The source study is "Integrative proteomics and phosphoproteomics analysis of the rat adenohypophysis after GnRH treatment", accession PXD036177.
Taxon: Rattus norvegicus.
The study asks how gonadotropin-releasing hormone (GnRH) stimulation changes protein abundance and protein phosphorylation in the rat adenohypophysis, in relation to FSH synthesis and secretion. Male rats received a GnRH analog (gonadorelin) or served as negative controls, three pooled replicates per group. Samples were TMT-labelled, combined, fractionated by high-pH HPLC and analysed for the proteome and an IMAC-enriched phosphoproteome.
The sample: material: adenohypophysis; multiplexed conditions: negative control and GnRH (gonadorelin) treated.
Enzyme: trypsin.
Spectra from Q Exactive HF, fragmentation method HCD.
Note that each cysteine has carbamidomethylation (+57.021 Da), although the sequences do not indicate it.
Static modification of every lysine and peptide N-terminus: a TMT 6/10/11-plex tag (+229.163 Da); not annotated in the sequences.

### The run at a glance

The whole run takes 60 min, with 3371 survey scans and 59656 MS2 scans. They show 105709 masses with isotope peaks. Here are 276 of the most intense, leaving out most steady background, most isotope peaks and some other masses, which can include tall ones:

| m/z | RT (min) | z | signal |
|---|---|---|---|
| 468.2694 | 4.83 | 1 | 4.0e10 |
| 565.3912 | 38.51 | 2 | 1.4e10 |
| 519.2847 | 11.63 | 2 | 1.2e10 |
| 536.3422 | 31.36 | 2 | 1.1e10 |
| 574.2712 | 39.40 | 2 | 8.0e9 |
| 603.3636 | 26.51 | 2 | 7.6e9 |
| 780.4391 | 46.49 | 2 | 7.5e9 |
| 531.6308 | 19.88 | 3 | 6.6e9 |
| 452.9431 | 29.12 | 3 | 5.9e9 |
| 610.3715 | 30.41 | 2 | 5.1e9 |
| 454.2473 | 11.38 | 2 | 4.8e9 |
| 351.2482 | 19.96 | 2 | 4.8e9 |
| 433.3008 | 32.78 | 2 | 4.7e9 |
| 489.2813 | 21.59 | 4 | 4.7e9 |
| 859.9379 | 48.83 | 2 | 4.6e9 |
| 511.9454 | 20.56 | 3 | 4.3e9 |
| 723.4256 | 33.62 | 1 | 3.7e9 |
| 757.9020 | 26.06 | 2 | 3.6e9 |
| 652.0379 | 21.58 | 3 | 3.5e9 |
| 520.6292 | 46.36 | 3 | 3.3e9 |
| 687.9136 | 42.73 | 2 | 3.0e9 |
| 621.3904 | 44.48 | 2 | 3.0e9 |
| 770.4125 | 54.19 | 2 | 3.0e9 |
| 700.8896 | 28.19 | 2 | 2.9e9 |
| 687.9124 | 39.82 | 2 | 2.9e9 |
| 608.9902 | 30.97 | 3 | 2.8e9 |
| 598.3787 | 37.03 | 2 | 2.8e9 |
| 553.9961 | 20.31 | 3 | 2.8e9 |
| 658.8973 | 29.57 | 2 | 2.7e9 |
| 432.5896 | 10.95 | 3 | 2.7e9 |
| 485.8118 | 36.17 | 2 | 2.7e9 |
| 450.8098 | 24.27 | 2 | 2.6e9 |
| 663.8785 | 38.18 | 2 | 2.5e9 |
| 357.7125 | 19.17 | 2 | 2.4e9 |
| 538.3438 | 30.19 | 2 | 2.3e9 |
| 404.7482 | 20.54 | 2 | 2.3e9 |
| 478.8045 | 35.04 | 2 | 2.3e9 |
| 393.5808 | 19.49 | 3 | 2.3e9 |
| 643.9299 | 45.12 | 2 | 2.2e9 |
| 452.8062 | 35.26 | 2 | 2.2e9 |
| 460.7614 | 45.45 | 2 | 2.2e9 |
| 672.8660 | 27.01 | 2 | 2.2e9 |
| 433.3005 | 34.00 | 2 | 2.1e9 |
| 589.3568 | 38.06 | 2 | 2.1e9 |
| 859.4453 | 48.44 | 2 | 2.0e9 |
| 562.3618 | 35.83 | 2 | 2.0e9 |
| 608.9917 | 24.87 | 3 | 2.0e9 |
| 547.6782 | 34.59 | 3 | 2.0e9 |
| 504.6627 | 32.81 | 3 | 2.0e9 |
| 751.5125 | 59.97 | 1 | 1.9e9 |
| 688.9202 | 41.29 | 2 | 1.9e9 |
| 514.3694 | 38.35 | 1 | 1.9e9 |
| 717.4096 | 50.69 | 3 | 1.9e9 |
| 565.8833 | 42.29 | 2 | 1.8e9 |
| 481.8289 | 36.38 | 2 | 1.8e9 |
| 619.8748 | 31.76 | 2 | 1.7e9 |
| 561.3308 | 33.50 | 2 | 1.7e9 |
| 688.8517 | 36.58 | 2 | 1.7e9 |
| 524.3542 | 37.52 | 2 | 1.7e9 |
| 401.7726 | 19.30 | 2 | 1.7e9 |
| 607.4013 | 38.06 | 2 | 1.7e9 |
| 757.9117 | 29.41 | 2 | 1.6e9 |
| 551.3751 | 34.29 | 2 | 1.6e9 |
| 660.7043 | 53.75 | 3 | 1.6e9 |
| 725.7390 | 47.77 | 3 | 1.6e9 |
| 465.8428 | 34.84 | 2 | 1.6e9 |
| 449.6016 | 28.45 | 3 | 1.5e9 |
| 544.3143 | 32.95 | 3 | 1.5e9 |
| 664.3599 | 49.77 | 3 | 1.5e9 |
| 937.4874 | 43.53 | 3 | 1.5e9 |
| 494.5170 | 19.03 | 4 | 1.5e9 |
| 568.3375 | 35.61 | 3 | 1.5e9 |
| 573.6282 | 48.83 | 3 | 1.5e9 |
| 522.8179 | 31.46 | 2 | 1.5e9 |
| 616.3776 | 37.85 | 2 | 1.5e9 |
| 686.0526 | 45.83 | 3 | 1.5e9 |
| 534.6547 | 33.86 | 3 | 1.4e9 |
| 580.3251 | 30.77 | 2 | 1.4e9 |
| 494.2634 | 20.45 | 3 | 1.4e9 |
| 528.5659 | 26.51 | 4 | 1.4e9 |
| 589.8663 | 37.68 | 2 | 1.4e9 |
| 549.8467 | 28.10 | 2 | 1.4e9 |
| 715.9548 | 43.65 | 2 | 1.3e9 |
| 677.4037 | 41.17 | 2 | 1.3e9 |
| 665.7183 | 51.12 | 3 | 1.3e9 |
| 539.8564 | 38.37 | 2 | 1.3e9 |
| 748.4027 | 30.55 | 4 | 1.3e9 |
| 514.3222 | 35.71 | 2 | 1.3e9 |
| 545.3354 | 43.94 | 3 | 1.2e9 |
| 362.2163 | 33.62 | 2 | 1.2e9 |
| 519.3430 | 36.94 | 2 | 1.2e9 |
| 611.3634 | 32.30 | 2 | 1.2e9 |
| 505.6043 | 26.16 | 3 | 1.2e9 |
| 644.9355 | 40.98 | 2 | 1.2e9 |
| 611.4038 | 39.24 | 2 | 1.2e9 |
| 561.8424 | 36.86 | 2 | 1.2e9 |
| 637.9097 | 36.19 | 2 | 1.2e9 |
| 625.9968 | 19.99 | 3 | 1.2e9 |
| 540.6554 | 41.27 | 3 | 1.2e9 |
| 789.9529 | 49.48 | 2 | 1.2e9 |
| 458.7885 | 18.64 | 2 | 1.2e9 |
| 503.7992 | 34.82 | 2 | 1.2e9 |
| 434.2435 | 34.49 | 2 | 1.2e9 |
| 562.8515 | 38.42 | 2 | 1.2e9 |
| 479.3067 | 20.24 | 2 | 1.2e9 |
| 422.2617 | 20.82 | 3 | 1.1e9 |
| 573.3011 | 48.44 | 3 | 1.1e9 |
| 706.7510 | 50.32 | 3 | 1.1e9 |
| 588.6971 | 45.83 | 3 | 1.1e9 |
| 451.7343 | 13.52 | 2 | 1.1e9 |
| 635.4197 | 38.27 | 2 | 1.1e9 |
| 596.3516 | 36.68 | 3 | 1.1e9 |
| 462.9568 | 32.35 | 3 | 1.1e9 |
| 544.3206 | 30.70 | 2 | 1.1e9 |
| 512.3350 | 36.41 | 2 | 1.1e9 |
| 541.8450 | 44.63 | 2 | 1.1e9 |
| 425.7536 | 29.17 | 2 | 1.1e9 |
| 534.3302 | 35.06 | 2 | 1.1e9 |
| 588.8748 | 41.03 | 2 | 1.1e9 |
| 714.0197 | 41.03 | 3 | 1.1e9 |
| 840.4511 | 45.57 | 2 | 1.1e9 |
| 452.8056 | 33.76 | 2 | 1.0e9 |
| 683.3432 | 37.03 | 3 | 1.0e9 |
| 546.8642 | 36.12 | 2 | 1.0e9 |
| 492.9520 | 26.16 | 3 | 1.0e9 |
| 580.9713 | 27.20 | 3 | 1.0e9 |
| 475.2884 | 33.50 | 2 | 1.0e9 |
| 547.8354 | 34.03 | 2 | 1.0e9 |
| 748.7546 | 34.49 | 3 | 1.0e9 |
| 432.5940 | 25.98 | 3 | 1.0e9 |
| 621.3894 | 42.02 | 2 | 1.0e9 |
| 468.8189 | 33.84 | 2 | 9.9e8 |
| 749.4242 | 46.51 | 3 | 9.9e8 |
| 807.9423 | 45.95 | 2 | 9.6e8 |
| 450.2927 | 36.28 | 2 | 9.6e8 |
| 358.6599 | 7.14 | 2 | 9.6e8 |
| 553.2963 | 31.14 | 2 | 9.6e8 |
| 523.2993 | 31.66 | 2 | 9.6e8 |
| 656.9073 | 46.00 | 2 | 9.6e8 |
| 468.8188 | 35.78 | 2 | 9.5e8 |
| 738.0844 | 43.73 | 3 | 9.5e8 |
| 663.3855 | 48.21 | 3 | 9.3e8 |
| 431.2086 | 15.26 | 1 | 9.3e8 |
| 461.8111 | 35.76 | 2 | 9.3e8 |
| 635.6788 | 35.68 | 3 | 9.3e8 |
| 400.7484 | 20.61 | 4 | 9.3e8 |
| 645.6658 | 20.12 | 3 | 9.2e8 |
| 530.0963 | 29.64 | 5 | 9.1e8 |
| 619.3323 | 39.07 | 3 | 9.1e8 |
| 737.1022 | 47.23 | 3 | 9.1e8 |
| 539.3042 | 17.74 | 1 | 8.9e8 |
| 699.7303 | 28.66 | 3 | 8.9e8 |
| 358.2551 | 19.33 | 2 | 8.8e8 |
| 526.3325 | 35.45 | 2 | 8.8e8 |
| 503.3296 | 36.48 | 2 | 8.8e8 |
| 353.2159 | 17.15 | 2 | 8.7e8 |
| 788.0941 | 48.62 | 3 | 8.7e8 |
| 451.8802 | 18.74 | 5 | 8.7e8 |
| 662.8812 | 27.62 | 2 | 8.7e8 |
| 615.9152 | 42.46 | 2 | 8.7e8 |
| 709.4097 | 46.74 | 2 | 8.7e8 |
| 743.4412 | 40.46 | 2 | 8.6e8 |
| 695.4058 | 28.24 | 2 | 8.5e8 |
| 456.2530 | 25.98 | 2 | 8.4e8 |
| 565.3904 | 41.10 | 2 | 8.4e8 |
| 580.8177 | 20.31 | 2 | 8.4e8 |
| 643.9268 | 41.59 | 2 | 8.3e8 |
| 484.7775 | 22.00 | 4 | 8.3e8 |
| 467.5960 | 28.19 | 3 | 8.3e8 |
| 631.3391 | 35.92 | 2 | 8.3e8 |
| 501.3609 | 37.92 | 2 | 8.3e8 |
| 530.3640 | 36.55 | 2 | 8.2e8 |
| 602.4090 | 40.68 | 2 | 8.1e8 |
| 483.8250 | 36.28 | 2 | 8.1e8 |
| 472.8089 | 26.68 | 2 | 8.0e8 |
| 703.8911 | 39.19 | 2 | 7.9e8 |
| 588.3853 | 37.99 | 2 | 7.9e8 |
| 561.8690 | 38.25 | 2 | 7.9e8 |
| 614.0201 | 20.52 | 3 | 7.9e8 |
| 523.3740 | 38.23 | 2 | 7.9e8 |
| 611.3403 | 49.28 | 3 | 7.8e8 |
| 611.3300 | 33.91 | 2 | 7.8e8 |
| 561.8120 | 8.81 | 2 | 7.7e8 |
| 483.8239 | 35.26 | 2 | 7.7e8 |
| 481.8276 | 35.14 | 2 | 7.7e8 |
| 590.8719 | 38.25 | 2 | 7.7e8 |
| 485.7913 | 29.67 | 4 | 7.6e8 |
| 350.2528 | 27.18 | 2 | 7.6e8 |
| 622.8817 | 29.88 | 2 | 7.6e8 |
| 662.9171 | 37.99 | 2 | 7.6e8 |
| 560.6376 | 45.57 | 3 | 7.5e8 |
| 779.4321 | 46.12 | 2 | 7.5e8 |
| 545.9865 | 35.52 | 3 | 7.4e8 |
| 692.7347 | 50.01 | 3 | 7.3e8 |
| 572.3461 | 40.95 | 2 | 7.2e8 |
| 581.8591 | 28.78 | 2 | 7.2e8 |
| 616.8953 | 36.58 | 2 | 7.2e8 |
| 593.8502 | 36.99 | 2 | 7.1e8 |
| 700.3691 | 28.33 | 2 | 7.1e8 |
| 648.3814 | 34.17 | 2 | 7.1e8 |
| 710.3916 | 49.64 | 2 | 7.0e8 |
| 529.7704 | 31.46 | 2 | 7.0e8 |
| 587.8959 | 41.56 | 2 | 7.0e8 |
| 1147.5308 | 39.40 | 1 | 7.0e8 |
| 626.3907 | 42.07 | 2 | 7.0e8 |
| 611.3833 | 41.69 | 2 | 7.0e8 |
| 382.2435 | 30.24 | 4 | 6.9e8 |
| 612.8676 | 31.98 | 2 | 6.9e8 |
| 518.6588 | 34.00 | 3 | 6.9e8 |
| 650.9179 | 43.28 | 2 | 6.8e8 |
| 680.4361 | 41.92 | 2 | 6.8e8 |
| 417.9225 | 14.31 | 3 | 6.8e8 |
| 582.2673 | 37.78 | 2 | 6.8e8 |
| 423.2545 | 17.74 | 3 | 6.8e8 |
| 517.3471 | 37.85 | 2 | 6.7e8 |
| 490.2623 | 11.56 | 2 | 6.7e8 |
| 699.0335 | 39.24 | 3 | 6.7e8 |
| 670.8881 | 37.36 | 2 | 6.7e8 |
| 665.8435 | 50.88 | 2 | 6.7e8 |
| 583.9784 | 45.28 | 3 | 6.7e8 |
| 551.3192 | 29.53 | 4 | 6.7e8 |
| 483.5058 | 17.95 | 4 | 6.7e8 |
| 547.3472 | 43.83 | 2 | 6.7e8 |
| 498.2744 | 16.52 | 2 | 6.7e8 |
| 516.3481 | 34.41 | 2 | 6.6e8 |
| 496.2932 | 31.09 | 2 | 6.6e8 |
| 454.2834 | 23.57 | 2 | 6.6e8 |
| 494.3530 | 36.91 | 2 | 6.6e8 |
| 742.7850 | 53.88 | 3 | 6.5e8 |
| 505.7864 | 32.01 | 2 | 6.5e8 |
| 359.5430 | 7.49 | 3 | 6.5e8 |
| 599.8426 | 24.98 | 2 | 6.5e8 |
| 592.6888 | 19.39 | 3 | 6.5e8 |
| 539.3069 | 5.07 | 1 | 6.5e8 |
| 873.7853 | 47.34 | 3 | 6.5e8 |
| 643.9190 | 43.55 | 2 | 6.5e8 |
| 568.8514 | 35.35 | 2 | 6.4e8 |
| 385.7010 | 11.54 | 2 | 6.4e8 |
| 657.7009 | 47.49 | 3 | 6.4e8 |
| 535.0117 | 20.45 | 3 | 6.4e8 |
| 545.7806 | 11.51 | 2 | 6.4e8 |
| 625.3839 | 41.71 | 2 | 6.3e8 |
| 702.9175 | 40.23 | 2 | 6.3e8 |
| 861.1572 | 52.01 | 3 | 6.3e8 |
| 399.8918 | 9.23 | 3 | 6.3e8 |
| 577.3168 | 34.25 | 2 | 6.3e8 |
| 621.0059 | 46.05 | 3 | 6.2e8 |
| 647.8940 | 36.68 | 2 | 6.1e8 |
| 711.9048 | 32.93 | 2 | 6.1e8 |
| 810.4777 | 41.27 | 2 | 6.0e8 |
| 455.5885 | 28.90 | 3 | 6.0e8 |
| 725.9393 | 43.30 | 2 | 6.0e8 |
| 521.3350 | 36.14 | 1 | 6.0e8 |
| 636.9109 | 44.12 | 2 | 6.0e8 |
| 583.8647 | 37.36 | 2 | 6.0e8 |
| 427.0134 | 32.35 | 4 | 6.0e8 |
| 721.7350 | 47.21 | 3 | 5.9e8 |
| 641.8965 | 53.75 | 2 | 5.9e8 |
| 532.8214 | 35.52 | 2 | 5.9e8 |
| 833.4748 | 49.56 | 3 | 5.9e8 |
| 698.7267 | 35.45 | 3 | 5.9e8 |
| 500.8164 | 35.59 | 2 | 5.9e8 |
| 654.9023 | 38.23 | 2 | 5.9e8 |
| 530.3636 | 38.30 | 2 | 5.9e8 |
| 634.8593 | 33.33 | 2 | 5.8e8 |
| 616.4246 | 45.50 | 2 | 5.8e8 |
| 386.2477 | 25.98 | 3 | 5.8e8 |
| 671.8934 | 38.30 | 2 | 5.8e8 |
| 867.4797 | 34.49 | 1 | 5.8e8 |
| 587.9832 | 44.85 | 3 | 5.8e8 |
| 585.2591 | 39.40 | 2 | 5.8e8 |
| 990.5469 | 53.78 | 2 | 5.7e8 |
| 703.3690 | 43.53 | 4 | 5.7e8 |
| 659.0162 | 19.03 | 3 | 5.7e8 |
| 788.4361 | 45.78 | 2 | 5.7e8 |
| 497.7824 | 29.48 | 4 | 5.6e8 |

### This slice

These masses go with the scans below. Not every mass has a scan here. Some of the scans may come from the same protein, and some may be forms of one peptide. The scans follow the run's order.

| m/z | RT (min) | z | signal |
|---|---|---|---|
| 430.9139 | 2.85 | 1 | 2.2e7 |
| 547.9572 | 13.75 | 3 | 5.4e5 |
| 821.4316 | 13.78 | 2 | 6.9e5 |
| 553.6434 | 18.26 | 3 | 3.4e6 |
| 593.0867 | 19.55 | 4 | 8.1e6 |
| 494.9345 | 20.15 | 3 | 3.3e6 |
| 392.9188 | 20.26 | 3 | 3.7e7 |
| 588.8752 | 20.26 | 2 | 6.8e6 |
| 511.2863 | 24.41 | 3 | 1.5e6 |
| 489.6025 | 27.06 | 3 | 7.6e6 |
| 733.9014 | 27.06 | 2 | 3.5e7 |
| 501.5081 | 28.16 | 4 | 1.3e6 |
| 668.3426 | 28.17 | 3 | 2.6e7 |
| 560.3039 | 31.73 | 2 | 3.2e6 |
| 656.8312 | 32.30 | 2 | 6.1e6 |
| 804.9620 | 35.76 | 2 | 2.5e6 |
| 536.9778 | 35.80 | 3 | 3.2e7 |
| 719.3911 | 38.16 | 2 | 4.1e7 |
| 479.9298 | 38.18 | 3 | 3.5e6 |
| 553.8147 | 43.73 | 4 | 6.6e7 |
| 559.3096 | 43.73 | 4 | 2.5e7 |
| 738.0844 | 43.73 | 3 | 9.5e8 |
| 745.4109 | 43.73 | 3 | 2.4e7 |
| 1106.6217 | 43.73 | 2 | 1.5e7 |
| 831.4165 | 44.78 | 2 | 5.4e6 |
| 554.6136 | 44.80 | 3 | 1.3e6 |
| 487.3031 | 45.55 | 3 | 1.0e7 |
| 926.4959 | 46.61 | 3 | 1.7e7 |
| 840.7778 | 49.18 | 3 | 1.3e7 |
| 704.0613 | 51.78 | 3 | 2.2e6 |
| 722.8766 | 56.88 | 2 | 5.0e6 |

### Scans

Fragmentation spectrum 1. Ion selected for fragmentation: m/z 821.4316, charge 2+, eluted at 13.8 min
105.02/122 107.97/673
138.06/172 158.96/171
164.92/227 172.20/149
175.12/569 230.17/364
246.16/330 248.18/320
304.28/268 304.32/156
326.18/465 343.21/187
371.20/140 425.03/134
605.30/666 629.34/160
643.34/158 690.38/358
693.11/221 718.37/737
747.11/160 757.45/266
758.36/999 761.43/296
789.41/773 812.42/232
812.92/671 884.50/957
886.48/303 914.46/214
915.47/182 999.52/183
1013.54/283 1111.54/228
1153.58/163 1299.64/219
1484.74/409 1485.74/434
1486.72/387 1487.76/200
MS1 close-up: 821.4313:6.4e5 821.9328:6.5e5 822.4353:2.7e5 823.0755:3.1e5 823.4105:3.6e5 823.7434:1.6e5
Matches:
* GNNQDGVVASQPAR, probability 0.99
Protein: Synaptosomal-associated protein 25 (Snap25, P60881)
Annotated peaks: 175.12 -> y1; 230.17 -> tag ion; 246.16 -> y2; 326.18 -> y3-NH3; 343.21 -> y3; 629.34 -> y6; 643.34 -> b4; 758.36 -> b5; 812.42 -> parent-H2O++; 812.92 -> parent-NH3++; 884.50 -> y9; 914.46 -> b7; 999.52 -> y10; 1013.54 -> b8; 1153.58 -> b10-H2O; 1299.64 -> b11

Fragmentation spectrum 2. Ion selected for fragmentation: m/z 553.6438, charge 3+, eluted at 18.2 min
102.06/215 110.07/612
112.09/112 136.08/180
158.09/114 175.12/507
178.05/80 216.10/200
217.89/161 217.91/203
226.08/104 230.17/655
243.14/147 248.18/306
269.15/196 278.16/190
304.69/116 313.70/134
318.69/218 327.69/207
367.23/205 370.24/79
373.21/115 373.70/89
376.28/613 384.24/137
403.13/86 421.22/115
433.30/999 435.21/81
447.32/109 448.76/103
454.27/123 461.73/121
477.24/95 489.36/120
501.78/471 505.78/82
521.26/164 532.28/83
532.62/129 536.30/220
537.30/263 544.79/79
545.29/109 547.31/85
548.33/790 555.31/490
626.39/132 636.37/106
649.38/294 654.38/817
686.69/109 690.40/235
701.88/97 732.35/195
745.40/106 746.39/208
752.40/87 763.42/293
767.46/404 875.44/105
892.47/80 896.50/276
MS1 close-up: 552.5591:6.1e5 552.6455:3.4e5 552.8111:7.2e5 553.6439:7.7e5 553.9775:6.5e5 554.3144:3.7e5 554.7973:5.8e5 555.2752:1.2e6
Matches:
* HSTVLENTDGK, probability 0.99
Protein: Melanotransferrin (Meltf, A6IRV3)
Annotated peaks: 102.06 -> imm E; 110.07 -> imm H; 216.10 -> int. NT; 230.17 -> tag ion; 243.14 -> int. LE; 269.15 -> b3-H2O++; 278.16 -> b3++; 318.69 -> b4-H2O++; 327.69 -> b4++; 367.23 -> b1; 373.21 -> y5-H2O++; 373.70 -> y5-NH3++; 376.28 -> y1; 384.24 -> b5++; 433.30 -> y2; 448.76 -> b6++; 454.27 -> b2; 505.78 -> b7++; 537.30 -> b3-H2O; 548.33 -> y3; 555.31 -> b3; 626.39 -> a4; 636.37 -> b4-H2O; 649.38 -> y4; 654.38 -> b4; 745.40 -> y5-H2O; 746.39 -> y5-NH3; 763.42 -> y5; 767.46 -> b5; 875.44 -> y6-NH3; 892.47 -> y6; 896.50 -> b6

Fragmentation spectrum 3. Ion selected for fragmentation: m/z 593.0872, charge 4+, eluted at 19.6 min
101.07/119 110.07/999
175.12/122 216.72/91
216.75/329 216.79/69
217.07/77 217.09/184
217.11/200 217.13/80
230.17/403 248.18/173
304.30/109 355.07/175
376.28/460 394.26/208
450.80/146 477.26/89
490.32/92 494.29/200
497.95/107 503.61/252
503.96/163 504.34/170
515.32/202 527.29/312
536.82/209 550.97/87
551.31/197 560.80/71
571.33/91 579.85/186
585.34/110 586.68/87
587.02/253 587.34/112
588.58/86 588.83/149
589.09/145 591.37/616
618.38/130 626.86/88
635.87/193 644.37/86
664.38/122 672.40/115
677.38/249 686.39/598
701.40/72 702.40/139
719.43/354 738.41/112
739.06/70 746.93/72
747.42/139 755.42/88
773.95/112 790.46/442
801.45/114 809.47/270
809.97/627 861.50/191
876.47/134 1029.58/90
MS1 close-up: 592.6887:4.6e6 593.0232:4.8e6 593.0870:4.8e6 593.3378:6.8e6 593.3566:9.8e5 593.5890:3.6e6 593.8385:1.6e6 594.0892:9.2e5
Matches:
* EKPQMPTTHAAQSQK, probability 0.99
Protein: Ubiquitin-associated protein 2 (Ubap2, A0A0G2JYI7)
Annotated peaks: 101.07 -> imm Q; 110.07 -> imm H; 230.17 -> tag ion; 376.28 -> y1; 503.61 -> b9+++; 504.34 -> y2; 527.29 -> b10+++; 536.82 -> b5++; 550.97 -> b11+++; 585.34 -> b6++; 588.58 -> parent-H2O++++; 588.83 -> parent-NH3++++; 589.09 -> parent-NH3++++ iso1; 591.37 -> y3; 626.86 -> b7-H2O++; 635.87 -> b7++; 677.38 -> b8-H2O++; 686.39 -> b8++; 702.40 -> y4-NH3; 719.43 -> y4; 790.46 -> y5; 861.50 -> y6

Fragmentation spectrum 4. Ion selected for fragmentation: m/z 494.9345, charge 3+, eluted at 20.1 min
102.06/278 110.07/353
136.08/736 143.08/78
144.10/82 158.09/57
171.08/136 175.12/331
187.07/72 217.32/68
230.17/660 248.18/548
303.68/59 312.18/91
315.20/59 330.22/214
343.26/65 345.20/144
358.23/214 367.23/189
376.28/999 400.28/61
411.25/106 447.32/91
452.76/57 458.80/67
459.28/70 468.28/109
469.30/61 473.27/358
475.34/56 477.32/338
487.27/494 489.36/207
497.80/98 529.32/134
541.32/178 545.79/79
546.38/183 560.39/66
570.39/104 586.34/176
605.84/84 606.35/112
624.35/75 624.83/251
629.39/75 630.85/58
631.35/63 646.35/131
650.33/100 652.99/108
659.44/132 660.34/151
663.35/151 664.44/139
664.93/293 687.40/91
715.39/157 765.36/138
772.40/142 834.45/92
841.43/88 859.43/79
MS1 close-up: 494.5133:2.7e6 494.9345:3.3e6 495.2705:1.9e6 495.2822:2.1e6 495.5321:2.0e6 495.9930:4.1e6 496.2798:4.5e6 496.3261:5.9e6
Matches:
* LGEGEGSM[+15.9949]TK, probability 0.99
Protein: Sorting nexin-5 (Snx5, B1H267)
Annotated peaks: 102.06 -> imm E; 230.17 -> tag ion; 303.68 -> y3-H2O++; 343.26 -> b1; 376.28 -> y1; 400.28 -> b2; 477.32 -> y2; 529.32 -> b3; 586.34 -> b4; 606.35 -> y3-H2O; 624.35 -> y3; 715.39 -> b5; 772.40 -> b6; 841.43 -> b7-H2O; 859.43 -> b7

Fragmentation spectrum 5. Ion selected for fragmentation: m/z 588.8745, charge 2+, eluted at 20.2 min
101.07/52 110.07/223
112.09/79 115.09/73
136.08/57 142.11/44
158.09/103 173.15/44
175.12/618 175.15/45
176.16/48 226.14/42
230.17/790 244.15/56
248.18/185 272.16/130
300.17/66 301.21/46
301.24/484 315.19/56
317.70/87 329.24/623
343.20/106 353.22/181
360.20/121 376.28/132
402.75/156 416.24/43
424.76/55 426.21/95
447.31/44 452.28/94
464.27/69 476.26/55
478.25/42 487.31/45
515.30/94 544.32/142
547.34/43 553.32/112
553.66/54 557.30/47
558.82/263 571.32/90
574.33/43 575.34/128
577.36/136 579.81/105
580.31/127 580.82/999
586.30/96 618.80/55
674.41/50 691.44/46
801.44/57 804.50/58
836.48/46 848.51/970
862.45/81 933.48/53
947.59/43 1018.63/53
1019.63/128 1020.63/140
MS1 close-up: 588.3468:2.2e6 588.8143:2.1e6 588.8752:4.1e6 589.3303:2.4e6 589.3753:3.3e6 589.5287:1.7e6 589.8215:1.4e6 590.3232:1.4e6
Matches:
* VPAHAVVVR, probability 0.99
Protein: Melanotransferrin (Meltf, A6IRV3)
Annotated peaks: 110.07 -> imm H; 112.09 -> imm R-NH3; 158.09 -> y1-NH3; 175.12 -> y1; 230.17 -> tag ion; 301.24 -> a1; 317.70 -> b4++; 329.24 -> b1; 353.22 -> b5++; 402.75 -> b6++; 424.76 -> y8++; 452.28 -> b7++; 476.26 -> int. PAHAV; 804.50 -> b6; 848.51 -> y8

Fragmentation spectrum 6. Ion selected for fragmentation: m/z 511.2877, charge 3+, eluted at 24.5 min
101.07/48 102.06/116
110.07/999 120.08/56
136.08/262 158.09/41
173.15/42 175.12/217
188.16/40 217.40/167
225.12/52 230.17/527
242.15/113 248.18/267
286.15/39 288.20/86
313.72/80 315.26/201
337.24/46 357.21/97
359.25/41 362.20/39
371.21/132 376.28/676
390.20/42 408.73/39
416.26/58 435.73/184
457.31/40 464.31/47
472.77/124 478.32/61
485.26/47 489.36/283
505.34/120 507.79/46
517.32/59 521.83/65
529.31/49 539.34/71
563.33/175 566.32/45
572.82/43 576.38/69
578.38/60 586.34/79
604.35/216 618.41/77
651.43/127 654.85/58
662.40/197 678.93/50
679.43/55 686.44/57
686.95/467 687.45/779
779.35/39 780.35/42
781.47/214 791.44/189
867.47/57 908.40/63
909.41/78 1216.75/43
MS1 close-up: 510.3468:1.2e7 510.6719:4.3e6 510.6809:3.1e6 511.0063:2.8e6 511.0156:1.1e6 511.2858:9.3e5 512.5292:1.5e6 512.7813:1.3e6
Matches:
* TVSSHEVFLQR, probability 0.99
Protein: Sorting nexin-5 (Snx5, B1H267)
Annotated peaks: 101.07 -> imm Q; 102.06 -> imm E; 110.07 -> imm H; 120.08 -> imm F; 158.09 -> y1-NH3; 175.12 -> y1; 230.17 -> tag ion; 286.15 -> y2-NH3; 362.20 -> b5-H2O++; 371.21 -> b5++; 416.26 -> y3; 435.73 -> b6++; 485.26 -> b7++; 517.32 -> b3; 563.33 -> y4; 586.34 -> b4-H2O; 604.35 -> b4; 662.40 -> y5; 791.44 -> y6

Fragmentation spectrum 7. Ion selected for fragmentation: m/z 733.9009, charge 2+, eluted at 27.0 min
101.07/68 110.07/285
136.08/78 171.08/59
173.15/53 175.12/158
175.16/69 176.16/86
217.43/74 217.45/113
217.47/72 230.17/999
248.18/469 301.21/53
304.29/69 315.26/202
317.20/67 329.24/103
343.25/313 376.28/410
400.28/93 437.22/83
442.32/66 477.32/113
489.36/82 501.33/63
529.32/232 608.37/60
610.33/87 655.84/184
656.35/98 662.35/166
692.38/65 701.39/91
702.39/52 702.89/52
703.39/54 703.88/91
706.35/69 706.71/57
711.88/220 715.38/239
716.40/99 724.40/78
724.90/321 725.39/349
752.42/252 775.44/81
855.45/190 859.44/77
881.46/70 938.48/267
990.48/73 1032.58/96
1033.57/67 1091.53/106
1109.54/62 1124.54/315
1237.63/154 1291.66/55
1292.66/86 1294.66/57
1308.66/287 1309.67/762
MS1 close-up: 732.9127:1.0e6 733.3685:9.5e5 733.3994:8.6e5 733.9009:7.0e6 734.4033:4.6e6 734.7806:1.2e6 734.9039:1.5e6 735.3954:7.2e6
Against scan 4, this peptide measures about 15.99 Da lighter. The peaks in common include scan 4's b1, b2, b3, b5, b7, y1 and y2. Moved by the same mass: that scan's y3 to 608.37.
Matches:
* LGEGEGSMTK, probability 0.99
Protein: Sorting nexin-5 (Snx5, B1H267)
Annotated peaks: 230.17 -> tag ion; 315.26 -> a1; 343.25 -> b1; 376.28 -> y1; 400.28 -> b2; 477.32 -> y2; 501.33 -> a3; 529.32 -> b3; 608.37 -> y3; 715.38 -> b5; 724.90 -> parent-H2O++; 725.39 -> parent-NH3++; 752.42 -> y5; 859.44 -> b7; 881.46 -> y6; 938.48 -> y7; 990.48 -> b8; 1091.53 -> b9; 1124.54 -> y9

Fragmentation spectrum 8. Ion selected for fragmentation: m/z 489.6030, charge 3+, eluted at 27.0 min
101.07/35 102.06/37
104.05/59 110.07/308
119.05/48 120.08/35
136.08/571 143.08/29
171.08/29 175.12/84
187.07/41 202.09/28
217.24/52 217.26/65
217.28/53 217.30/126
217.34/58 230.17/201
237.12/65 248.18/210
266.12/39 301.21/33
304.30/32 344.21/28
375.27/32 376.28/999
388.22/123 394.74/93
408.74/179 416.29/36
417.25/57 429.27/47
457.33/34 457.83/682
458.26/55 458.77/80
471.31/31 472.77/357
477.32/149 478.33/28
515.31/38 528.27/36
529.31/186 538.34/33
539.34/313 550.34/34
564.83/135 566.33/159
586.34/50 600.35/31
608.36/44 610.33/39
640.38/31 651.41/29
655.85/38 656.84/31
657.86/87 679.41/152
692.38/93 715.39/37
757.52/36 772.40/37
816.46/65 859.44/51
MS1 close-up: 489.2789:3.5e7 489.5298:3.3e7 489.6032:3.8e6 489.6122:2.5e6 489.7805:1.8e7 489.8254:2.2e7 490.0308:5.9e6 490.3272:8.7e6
Same neutral mass as scan 7, at another charge and at about the same time. Recurring here: scan 7's b3, b5, b7, y1, y2 and y3.
Matches:
* LGEGEGSMTK, probability 0.99
Protein: Sorting nexin-5 (Snx5, B1H267)
Annotated peaks: 102.06 -> imm E; 104.05 -> imm M; 230.17 -> tag ion; 376.28 -> y1; 477.32 -> y2; 529.31 -> b3; 586.34 -> b4; 608.36 -> y3; 715.39 -> b5; 772.40 -> b6; 859.44 -> b7

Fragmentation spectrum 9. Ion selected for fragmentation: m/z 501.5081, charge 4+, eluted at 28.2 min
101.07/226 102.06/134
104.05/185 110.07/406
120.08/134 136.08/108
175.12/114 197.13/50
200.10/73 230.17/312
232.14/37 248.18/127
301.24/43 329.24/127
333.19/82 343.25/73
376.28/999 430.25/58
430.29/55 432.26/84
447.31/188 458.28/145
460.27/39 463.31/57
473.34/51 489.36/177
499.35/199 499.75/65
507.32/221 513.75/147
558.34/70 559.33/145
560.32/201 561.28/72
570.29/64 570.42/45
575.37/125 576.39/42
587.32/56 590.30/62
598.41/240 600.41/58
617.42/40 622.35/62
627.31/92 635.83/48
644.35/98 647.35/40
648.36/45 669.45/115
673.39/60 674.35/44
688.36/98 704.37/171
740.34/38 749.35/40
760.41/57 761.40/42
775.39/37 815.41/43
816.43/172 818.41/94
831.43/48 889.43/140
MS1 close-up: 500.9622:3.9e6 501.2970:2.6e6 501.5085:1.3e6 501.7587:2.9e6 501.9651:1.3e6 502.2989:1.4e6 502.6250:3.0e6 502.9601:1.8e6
Matches:
* VEEGMNHINQDMK, probability 0.99
Protein: a variant or close relative of Synaptosomal-associated protein 25 (Snap25, P60881)
Annotated peaks: 101.07 -> imm Q; 102.06 -> imm E; 104.05 -> imm M; 110.07 -> imm H; 230.17 -> tag ion; 301.24 -> a1; 329.24 -> b1; 376.28 -> y1; 430.29 -> a2; 458.28 -> b2; 507.32 -> y2; 513.75 -> b7++; 559.33 -> a3; 570.29 -> b8++; 587.32 -> b3; 622.35 -> y3; 627.31 -> b9++; 644.35 -> b4; 740.34 -> b11-NH3++; 775.39 -> b5; 889.43 -> b6

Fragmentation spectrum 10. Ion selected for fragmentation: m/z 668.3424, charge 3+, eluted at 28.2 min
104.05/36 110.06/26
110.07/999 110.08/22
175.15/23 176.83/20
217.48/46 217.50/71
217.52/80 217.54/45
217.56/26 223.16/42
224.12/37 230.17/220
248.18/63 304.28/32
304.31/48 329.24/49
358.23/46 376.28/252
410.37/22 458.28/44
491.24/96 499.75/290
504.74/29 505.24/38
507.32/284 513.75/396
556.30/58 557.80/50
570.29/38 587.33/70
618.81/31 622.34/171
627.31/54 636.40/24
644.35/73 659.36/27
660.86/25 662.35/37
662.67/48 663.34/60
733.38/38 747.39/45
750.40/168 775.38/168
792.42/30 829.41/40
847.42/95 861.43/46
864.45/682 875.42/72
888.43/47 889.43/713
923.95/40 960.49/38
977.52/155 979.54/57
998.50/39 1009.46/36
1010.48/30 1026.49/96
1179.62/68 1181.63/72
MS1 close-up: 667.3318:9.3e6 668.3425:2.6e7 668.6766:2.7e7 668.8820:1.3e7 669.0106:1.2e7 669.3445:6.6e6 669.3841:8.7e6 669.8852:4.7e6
The same neutral mass as scan 9, in a different charge state and at about the same time. Recurring here: scan 9's b5, b6, b7++, b8++, b9++, y1, y2 and y3.
Matches:
* VEEGMNHINQDMK, probability 0.99
Protein: a variant or close relative of Synaptosomal-associated protein 25 (Snap25, P60881)
Annotated peaks: 104.05 -> imm M; 110.07 -> imm H; 230.17 -> tag ion; 329.24 -> b1; 376.28 -> y1; 458.28 -> b2; 504.74 -> b7-H2O++; 505.24 -> b7-NH3++; 507.32 -> y2; 513.75 -> b7++; 557.80 -> y7++; 570.29 -> b8++; 587.33 -> b3; 622.34 -> y3; 627.31 -> b9++; 644.35 -> b4; 662.35 -> parent-H2O+++; 662.67 -> parent-NH3+++; 733.38 -> y4-NH3; 747.39 -> a5; 750.40 -> y4; 775.38 -> b5; 847.42 -> y5-NH3; 861.43 -> a6; 864.45 -> y5; 889.43 -> b6; 960.49 -> y6-NH3; 977.52 -> y6; 1009.46 -> b7-NH3; 1026.49 -> b7

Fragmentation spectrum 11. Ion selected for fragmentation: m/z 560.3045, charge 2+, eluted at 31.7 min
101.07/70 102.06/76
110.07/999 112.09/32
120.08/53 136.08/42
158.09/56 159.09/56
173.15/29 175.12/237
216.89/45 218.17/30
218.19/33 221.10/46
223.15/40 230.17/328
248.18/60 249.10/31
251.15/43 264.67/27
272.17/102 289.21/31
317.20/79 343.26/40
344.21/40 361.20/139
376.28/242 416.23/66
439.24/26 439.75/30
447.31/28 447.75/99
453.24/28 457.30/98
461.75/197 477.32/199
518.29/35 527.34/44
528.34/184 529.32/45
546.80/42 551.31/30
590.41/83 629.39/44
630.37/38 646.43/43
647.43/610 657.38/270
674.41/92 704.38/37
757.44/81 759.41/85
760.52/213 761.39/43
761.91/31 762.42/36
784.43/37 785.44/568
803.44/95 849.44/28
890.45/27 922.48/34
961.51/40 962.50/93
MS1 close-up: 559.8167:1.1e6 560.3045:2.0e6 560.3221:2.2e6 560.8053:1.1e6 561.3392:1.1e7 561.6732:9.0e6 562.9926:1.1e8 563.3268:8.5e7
Matches:
* ADITEWR, probability 0.90
Protein: Melanotransferrin (Meltf, A6IRV3)
Annotated peaks: 102.06 -> imm E; 112.09 -> imm R-NH3; 158.09 -> y1-NH3; 159.09 -> imm W; 175.12 -> y1; 230.17 -> tag ion; 361.20 -> y2; 416.23 -> b2; 529.32 -> b3; 630.37 -> b4; 704.38 -> y5; 759.41 -> b5

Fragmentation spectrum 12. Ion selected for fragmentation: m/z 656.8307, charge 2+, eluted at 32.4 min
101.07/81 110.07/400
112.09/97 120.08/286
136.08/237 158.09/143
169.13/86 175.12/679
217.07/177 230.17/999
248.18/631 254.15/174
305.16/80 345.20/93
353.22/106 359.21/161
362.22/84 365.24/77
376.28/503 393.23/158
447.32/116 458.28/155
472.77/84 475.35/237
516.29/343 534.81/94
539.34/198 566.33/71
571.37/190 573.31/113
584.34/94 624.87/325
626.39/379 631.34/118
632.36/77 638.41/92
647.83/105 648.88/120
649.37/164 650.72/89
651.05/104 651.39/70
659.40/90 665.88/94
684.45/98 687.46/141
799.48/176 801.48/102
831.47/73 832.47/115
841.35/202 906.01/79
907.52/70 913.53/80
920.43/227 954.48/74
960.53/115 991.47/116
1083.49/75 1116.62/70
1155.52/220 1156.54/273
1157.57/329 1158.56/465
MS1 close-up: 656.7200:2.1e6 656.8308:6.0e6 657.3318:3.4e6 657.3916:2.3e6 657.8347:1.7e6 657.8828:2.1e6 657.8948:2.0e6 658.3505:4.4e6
Matches:
* YYGYSGAFR, probability 0.99
Protein: Melanotransferrin (Meltf, A6IRV3)
Annotated peaks: 112.09 -> imm R-NH3; 120.08 -> imm F; 136.08 -> imm Y; 158.09 -> y1-NH3; 175.12 -> y1; 230.17 -> tag ion; 305.16 -> y2-NH3; 365.24 -> a1; 393.23 -> b1; 647.83 -> parent-H2O++; 920.43 -> b6; 991.47 -> b7

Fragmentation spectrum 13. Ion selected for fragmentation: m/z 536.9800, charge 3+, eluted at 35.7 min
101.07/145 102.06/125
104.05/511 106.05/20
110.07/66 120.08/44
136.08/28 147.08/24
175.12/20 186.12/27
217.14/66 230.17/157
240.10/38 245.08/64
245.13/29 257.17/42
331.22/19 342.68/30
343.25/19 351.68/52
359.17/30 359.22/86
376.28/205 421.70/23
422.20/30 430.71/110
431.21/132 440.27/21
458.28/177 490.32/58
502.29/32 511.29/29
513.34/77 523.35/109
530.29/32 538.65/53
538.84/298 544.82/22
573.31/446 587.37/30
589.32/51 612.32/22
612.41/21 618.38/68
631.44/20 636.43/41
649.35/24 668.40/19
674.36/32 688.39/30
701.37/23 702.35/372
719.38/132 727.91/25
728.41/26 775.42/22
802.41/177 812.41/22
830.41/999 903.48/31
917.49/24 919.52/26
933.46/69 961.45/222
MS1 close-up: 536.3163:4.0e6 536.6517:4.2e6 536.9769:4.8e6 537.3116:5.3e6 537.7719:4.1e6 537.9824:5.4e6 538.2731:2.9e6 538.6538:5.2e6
Matches:
* YHSQDLLFK, probability 0.90
Protein: Melanotransferrin (Meltf, A6IRV3)
Annotated peaks: 101.07 -> imm Q; 110.07 -> imm H; 120.08 -> imm F; 136.08 -> imm Y; 230.17 -> tag ion; 376.28 -> y1; 421.70 -> b5-H2O++; 422.20 -> b5-NH3++; 430.71 -> b5++; 523.35 -> y2; 530.29 -> b2; 589.32 -> a3; 636.43 -> y3

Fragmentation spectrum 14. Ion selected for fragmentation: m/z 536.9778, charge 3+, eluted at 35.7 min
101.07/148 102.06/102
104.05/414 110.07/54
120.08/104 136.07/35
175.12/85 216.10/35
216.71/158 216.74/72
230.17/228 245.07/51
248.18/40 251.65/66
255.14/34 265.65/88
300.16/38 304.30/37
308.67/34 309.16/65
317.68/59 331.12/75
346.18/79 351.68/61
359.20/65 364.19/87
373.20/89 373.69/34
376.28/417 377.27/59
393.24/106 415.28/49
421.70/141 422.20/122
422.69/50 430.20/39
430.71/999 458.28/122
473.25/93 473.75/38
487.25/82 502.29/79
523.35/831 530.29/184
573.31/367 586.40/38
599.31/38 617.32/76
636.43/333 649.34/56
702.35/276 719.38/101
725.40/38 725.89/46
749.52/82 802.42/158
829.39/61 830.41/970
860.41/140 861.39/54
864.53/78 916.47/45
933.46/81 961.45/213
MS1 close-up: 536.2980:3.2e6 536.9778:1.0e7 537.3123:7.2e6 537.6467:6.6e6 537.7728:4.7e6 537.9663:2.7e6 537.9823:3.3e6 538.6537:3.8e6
Same precursor as scan 13 and at about the same time. The peaks in common include scan 13's b2, b5++, y1, y2 and y3.
Matches:
* YHSQDLLFK, probability 0.99
Protein: Melanotransferrin (Meltf, A6IRV3)
Annotated peaks: 101.07 -> imm Q; 110.07 -> imm H; 120.08 -> imm F; 136.07 -> imm Y; 216.10 -> int. SQ; 230.17 -> tag ion; 265.65 -> b2++; 300.16 -> b3-H2O++; 309.16 -> b3++; 331.12 -> int. SQD; 364.19 -> b4-H2O++; 373.20 -> b4++; 376.28 -> y1; 393.24 -> b1; 421.70 -> b5-H2O++; 422.20 -> b5-NH3++; 430.71 -> b5++; 487.25 -> b6++; 523.35 -> y2; 530.29 -> b2; 599.31 -> b3-H2O; 617.32 -> b3; 636.43 -> y3; 749.52 -> y4; 860.41 -> b5; 864.53 -> y5

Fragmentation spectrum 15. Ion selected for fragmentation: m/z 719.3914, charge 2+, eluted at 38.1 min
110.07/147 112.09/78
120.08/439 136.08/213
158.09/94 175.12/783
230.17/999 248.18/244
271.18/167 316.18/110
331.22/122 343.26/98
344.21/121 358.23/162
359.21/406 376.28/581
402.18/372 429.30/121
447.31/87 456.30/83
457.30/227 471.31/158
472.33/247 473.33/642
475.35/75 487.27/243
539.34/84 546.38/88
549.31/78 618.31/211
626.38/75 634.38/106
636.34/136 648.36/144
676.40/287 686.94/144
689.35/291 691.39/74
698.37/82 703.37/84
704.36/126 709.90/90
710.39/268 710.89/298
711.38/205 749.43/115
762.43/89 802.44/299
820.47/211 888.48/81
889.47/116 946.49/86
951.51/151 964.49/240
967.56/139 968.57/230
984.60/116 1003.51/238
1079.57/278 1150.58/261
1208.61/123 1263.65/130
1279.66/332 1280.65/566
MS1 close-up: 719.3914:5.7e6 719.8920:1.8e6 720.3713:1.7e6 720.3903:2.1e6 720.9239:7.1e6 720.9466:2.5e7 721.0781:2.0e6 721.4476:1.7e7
Matches:
* EQMAISGGFIR, probability 0.99
Protein: Synaptosomal-associated protein 25 (Snap25, P60881)
Annotated peaks: 112.09 -> imm R-NH3; 120.08 -> imm F; 158.09 -> y1-NH3; 175.12 -> y1; 230.17 -> tag ion; 271.18 -> y2-NH3; 331.22 -> a1; 359.21 -> b1; 487.27 -> b2; 549.31 -> y5; 618.31 -> b3; 636.34 -> y6; 689.35 -> b4; 710.39 -> parent-H2O++; 710.89 -> parent-H2O++ iso1; 749.43 -> y7; 802.44 -> b5; 820.47 -> y8; 889.47 -> b6; 946.49 -> b7; 951.51 -> y9; 1003.51 -> b8; 1079.57 -> y10; 1150.58 -> b9; 1263.65 -> b10

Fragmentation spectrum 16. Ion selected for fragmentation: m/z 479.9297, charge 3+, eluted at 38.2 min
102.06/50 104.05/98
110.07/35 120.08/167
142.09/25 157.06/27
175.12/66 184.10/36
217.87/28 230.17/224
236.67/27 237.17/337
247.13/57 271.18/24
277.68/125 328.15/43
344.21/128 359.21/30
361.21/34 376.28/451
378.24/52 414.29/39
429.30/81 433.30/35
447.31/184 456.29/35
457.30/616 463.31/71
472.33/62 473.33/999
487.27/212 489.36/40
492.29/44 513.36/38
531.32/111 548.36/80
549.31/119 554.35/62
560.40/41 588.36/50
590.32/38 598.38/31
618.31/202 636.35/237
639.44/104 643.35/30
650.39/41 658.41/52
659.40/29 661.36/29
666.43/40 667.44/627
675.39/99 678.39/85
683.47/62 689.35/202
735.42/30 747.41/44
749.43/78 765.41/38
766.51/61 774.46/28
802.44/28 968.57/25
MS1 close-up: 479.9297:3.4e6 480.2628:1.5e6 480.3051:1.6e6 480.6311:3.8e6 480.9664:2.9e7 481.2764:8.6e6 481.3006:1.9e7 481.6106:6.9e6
The same neutral mass as scan 15, in a different charge state and at about the same time. Shared peaks include scan 15's b2, b3, b4, b5, y1, y5, y6 and y7.
Matches:
* EQMAISGGFIR, probability 0.99
Protein: Synaptosomal-associated protein 25 (Snap25, P60881)
Annotated peaks: 102.06 -> imm E; 104.05 -> imm M; 120.08 -> imm F; 175.12 -> y1; 230.17 -> tag ion; 271.18 -> y2-NH3; 359.21 -> b1; 487.27 -> b2; 492.29 -> y4; 549.31 -> y5; 590.32 -> a3; 618.31 -> b3; 636.35 -> y6; 661.36 -> a4; 689.35 -> b4; 749.43 -> y7; 802.44 -> b5

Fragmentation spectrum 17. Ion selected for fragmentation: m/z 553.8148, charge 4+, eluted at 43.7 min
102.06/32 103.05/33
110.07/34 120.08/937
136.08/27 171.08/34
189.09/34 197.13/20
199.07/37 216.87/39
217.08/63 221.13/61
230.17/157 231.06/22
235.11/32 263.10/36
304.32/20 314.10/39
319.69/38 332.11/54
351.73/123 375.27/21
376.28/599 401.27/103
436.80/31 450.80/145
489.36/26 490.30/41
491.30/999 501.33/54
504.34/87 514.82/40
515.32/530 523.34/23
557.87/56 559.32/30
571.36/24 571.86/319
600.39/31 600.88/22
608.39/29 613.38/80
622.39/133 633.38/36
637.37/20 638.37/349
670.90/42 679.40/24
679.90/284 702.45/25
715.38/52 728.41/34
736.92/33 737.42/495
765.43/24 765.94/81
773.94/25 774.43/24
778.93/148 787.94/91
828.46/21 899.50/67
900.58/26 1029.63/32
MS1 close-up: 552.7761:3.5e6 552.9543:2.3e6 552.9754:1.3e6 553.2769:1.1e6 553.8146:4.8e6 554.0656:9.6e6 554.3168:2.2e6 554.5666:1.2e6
Matches:
* KDVVELTDDTFDK, probability 0.99
Protein: Protein disulfide-isomerase A6 (Pdia6, Q63081)
Annotated peaks: 102.06 -> imm E; 120.08 -> imm F; 189.09 -> int. TD-CO; 199.07 -> int. TD-H2O; 217.08 -> int. TD; 230.17 -> tag ion; 231.06 -> int. DD; 235.11 -> int. FD-CO; 263.10 -> int. FD; 314.10 -> int. TDD-H2O; 319.69 -> y3++; 332.11 -> int. TDD; 351.73 -> b2++; 376.28 -> y1; 401.27 -> b3++; 450.80 -> b4++; 491.30 -> y2; 515.32 -> b5++; 571.86 -> b6++; 613.38 -> b7-H2O++; 622.39 -> b7++; 638.37 -> y3; 670.90 -> b8-H2O++; 679.90 -> b8++; 702.45 -> b2; 728.41 -> b9-H2O++; 737.42 -> b9++; 778.93 -> b10-H2O++; 787.94 -> b10++; 1029.63 -> b5

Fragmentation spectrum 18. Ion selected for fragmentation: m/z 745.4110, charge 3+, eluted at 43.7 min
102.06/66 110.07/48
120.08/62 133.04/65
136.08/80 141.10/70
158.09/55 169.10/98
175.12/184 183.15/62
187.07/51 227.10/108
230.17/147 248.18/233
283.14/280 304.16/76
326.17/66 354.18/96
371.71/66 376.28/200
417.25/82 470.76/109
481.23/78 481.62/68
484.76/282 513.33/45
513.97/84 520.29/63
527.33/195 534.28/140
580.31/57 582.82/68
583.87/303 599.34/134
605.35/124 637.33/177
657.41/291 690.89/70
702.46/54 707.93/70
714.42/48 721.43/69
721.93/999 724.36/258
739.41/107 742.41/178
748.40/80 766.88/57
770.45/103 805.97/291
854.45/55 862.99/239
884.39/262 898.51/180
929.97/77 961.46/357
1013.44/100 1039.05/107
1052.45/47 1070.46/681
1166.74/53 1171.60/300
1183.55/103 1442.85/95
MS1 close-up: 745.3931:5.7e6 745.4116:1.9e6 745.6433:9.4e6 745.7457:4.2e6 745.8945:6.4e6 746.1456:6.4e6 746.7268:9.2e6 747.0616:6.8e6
Matches: unidentified

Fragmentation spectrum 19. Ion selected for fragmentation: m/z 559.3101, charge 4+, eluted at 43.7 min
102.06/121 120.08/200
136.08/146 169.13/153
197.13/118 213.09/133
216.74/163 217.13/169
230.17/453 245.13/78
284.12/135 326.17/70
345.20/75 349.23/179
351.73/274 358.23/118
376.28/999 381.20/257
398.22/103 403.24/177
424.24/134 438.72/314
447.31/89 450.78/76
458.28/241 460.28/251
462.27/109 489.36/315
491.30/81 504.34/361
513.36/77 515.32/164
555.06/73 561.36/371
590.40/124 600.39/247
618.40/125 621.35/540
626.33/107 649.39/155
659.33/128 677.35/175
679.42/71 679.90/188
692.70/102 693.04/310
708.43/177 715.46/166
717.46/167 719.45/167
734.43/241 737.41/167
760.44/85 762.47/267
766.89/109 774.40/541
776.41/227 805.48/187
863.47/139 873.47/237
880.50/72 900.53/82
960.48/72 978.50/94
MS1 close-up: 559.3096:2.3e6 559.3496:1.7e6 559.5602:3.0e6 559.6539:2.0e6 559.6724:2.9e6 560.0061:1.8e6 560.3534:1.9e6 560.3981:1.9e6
Matches:
* KDVVELTDDTFDK with a sodium ion in place of a proton (+21.982 Da); the site is not settled, probability 0.30
Protein: Protein disulfide-isomerase A6 (Pdia6, Q63081), if the peptide is right
Annotated peaks: 102.06 -> imm E; 120.08 -> imm F; 230.17 -> tag ion; 351.73 -> b2++; 376.28 -> y1; 381.20 -> y4++; 438.72 -> y5++; 515.32 -> b5++; 679.90 -> b8++; 737.41 -> b9++; 766.89 -> y11++

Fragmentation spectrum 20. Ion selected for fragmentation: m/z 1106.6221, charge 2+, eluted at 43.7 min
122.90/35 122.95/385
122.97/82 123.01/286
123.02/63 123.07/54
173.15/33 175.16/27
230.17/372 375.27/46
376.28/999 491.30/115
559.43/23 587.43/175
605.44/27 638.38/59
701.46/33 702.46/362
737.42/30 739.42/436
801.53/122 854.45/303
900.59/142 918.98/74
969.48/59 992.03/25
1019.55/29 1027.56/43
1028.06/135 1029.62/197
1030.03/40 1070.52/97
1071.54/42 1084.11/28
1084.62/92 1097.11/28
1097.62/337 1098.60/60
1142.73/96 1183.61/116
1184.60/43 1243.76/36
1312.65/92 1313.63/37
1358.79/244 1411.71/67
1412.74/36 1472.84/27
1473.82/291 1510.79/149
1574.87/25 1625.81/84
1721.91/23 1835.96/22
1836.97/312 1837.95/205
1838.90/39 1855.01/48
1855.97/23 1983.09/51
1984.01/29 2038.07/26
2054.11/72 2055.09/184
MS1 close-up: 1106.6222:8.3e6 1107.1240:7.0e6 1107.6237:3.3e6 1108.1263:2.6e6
The same neutral mass as scan 17, in a different charge state and at about the same time. Recurring here: that scan's b2, b5, b9++, y1, y2 and y3.
Matches:
* KDVVELTDDTFDK, probability 0.99
Protein: Protein disulfide-isomerase A6 (Pdia6, Q63081)
Annotated peaks: 230.17 -> tag ion; 376.28 -> y1; 491.30 -> y2; 559.43 -> a1; 587.43 -> b1; 638.38 -> y3; 702.46 -> b2; 737.42 -> b9++; 739.42 -> y4; 801.53 -> b3; 854.45 -> y5; 900.59 -> b4; 918.98 -> b12++; 969.48 -> y6; 1029.62 -> b5; 1070.52 -> y7; 1097.62 -> parent-H2O++; 1142.73 -> b6; 1183.61 -> y8; 1243.76 -> b7; 1312.65 -> y9; 1358.79 -> b8; 1411.71 -> y10; 1473.82 -> b9; 1510.79 -> y11; 1574.87 -> b10; 1625.81 -> y12; 1836.97 -> b12

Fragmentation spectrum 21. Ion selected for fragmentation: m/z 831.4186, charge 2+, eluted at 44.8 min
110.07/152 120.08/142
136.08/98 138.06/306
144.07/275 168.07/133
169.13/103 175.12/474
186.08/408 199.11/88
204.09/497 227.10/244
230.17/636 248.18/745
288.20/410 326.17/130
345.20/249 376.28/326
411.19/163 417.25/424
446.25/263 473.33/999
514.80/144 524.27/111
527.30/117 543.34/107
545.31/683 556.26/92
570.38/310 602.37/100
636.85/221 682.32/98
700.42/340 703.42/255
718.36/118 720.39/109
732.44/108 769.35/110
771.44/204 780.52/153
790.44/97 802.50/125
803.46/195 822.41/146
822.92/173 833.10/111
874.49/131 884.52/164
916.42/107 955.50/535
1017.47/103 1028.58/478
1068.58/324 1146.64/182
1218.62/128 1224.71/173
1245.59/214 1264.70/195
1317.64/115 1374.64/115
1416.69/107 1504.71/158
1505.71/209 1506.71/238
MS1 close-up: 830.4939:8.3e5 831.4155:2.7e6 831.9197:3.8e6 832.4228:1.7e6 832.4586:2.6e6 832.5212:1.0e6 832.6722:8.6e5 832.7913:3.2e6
Matches:
* DSSYSFTLDELR, probability 0.99
Protein: Melanotransferrin (Meltf, A6IRV3)
Annotated peaks: 120.08 -> imm F; 136.08 -> imm Y; 175.12 -> y1; 230.17 -> tag ion; 288.20 -> y2; 345.20 -> b1; 417.25 -> y3; 682.32 -> b4; 769.35 -> b5; 822.41 -> parent-H2O++; 822.92 -> parent-H2O++ iso1; 916.42 -> b6; 1017.47 -> b7; 1245.59 -> b9; 1317.64 -> y11; 1374.64 -> b10

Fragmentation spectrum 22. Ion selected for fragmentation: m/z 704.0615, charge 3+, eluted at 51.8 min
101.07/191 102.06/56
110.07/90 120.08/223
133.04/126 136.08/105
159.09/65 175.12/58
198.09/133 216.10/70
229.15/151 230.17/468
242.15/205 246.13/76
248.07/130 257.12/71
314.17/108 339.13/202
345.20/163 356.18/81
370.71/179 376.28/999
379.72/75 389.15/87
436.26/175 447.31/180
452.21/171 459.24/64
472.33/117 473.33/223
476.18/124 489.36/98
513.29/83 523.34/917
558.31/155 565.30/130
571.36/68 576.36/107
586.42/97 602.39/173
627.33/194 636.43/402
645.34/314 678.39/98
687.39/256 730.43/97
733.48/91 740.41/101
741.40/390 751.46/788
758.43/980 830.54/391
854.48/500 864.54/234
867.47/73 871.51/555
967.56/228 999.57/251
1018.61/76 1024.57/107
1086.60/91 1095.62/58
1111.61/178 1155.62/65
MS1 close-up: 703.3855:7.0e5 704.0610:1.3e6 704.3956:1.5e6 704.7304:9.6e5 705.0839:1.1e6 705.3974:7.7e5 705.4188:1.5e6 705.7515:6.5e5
Matches:
* N[+0.9840]NVSLLQSCIDLFK, probability 0.90
* NN[+0.9840]VSLLQSCIDLFK, probability 0.05
Too few site-determining ions to place the modification firmly.
Protein: Sorting nexin-5 (Snx5, B1H267)
Annotated peaks, assuming the first: 101.07 -> imm Q; 120.08 -> imm F; 133.04 -> imm C(cam); 198.09 -> int. QS-H2O; 216.10 -> int. QS; 230.17 -> tag ion; 242.15 -> int. LQ; 248.07 -> int. SC; 345.20 -> b1; 376.28 -> y1; 389.15 -> int. CID; 459.24 -> b2; 476.18 -> int. SCID; 523.34 -> y2; 558.31 -> b3; 627.33 -> b4-H2O; 636.43 -> y3; 645.34 -> b4; 730.43 -> a5; 740.41 -> b5-H2O; 741.40 -> b5-NH3; 751.46 -> y4; 758.43 -> b5; 854.48 -> b6-NH3; 864.54 -> y5; 871.51 -> b6; 999.57 -> b7; 1024.57 -> y6; 1086.60 -> b8; 1111.61 -> y7

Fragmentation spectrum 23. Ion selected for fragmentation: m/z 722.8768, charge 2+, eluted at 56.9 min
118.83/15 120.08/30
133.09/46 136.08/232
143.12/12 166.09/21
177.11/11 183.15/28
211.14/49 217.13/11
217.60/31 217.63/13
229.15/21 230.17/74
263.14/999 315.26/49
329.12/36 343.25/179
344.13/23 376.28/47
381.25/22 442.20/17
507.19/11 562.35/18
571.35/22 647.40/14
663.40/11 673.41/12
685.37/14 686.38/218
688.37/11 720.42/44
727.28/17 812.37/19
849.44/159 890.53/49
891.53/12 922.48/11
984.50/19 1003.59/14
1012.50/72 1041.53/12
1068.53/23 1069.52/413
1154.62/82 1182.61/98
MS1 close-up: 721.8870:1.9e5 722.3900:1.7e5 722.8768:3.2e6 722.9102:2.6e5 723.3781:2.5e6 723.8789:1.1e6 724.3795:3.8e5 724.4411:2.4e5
Matches:
* LPMDYYGIPF, probability 0.99
Protein: Ubiquitin-associated protein 2 (Ubap2, A0A0G2JYI7)
Annotated peaks: 120.08 -> imm F; 136.08 -> imm Y; 166.09 -> y1; 183.15 -> int. IP-CO; 211.14 -> int. IP; 230.17 -> tag ion; 263.14 -> y2; 315.26 -> a1; 343.25 -> b1; 344.13 -> int. PMD; 507.19 -> int. PMDY; 571.35 -> b3; 686.38 -> b4; 727.28 -> int. PMDYYG; 849.44 -> b5; 1012.50 -> b6; 1041.53 -> a7; 1069.52 -> b7; 1154.62 -> a8; 1182.61 -> b8

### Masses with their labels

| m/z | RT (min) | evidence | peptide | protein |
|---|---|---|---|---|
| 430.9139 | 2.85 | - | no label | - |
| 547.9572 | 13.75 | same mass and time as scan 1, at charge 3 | GNNQDGVVASQPAR | Snap25 |
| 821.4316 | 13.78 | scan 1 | GNNQDGVVASQPAR | Snap25 |
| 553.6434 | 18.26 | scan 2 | HSTVLENTDGK | Meltf |
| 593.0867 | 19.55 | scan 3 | EKPQMPTTHAAQSQK | Ubap2 |
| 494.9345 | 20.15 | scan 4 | LGEGEGSM[+15.9949]TK | Snx5 |
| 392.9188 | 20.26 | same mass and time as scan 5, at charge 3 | VPAHAVVVR | Meltf |
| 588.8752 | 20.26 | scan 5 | VPAHAVVVR | Meltf |
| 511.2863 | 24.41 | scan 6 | TVSSHEVFLQR | Snx5 |
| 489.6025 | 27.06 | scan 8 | LGEGEGSMTK | Snx5 |
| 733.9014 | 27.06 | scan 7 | LGEGEGSMTK | Snx5 |
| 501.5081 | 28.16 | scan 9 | VEEGMNHINQDMK | a variant or close relative of Snap25 |
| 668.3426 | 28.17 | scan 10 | VEEGMNHINQDMK | a variant or close relative of Snap25 |
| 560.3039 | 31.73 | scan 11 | ADITEWR | Meltf |
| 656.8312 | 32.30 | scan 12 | YYGYSGAFR | Meltf |
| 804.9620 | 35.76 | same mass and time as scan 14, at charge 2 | YHSQDLLFK | Meltf |
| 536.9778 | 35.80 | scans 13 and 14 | YHSQDLLFK | Meltf |
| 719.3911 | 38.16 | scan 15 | EQMAISGGFIR | Snap25 |
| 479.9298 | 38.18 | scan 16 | EQMAISGGFIR | Snap25 |
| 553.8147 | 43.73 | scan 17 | KDVVELTDDTFDK | Pdia6 |
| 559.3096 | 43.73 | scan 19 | KDVVELTDDTFDK, carrying a sodium ion in place of a proton (+21.982 Da) at an undetermined site (only a guess) | Pdia6, if the peptide is right |
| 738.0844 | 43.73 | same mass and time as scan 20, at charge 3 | KDVVELTDDTFDK | Pdia6 |
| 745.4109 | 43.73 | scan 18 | no label | - |
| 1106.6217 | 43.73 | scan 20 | KDVVELTDDTFDK | Pdia6 |
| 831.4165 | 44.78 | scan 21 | DSSYSFTLDELR | Meltf |
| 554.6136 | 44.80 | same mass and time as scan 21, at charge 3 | DSSYSFTLDELR | Meltf |
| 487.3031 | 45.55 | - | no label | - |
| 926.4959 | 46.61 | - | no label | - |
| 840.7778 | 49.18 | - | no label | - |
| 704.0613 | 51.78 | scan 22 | N[+0.9840]NVSLLQSCIDLFK (site uncertain) | Snx5 |
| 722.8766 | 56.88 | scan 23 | LPMDYYGIPF | Ubap2 |

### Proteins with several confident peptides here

- Scans 1, 9, 10, 15 and 16: 3 peptides of Synaptosomal-associated protein 25 (Snap25, P60881) or of its close relatives.
- Scans 2, 5, 11, 12, 13, 14 and 21: 6 peptides of Melanotransferrin (Meltf, A6IRV3). These scans cover residues 229-239, 263-269, 276-284, 460-471, 553-561 and 666-674 of its 738 residues.
- Scans 3 and 23: 2 peptides of Ubiquitin-associated protein 2 (Ubap2, A0A0G2JYI7). These scans cover residues 33-47 and 864-873 of its 1147 residues.
- Scans 4, 6, 7, 8 and 22: 3 peptides of Sorting nexin-5 (Snx5, B1H267). These scans cover residues 109-118, 139-149 and 389-402 of its 404 residues.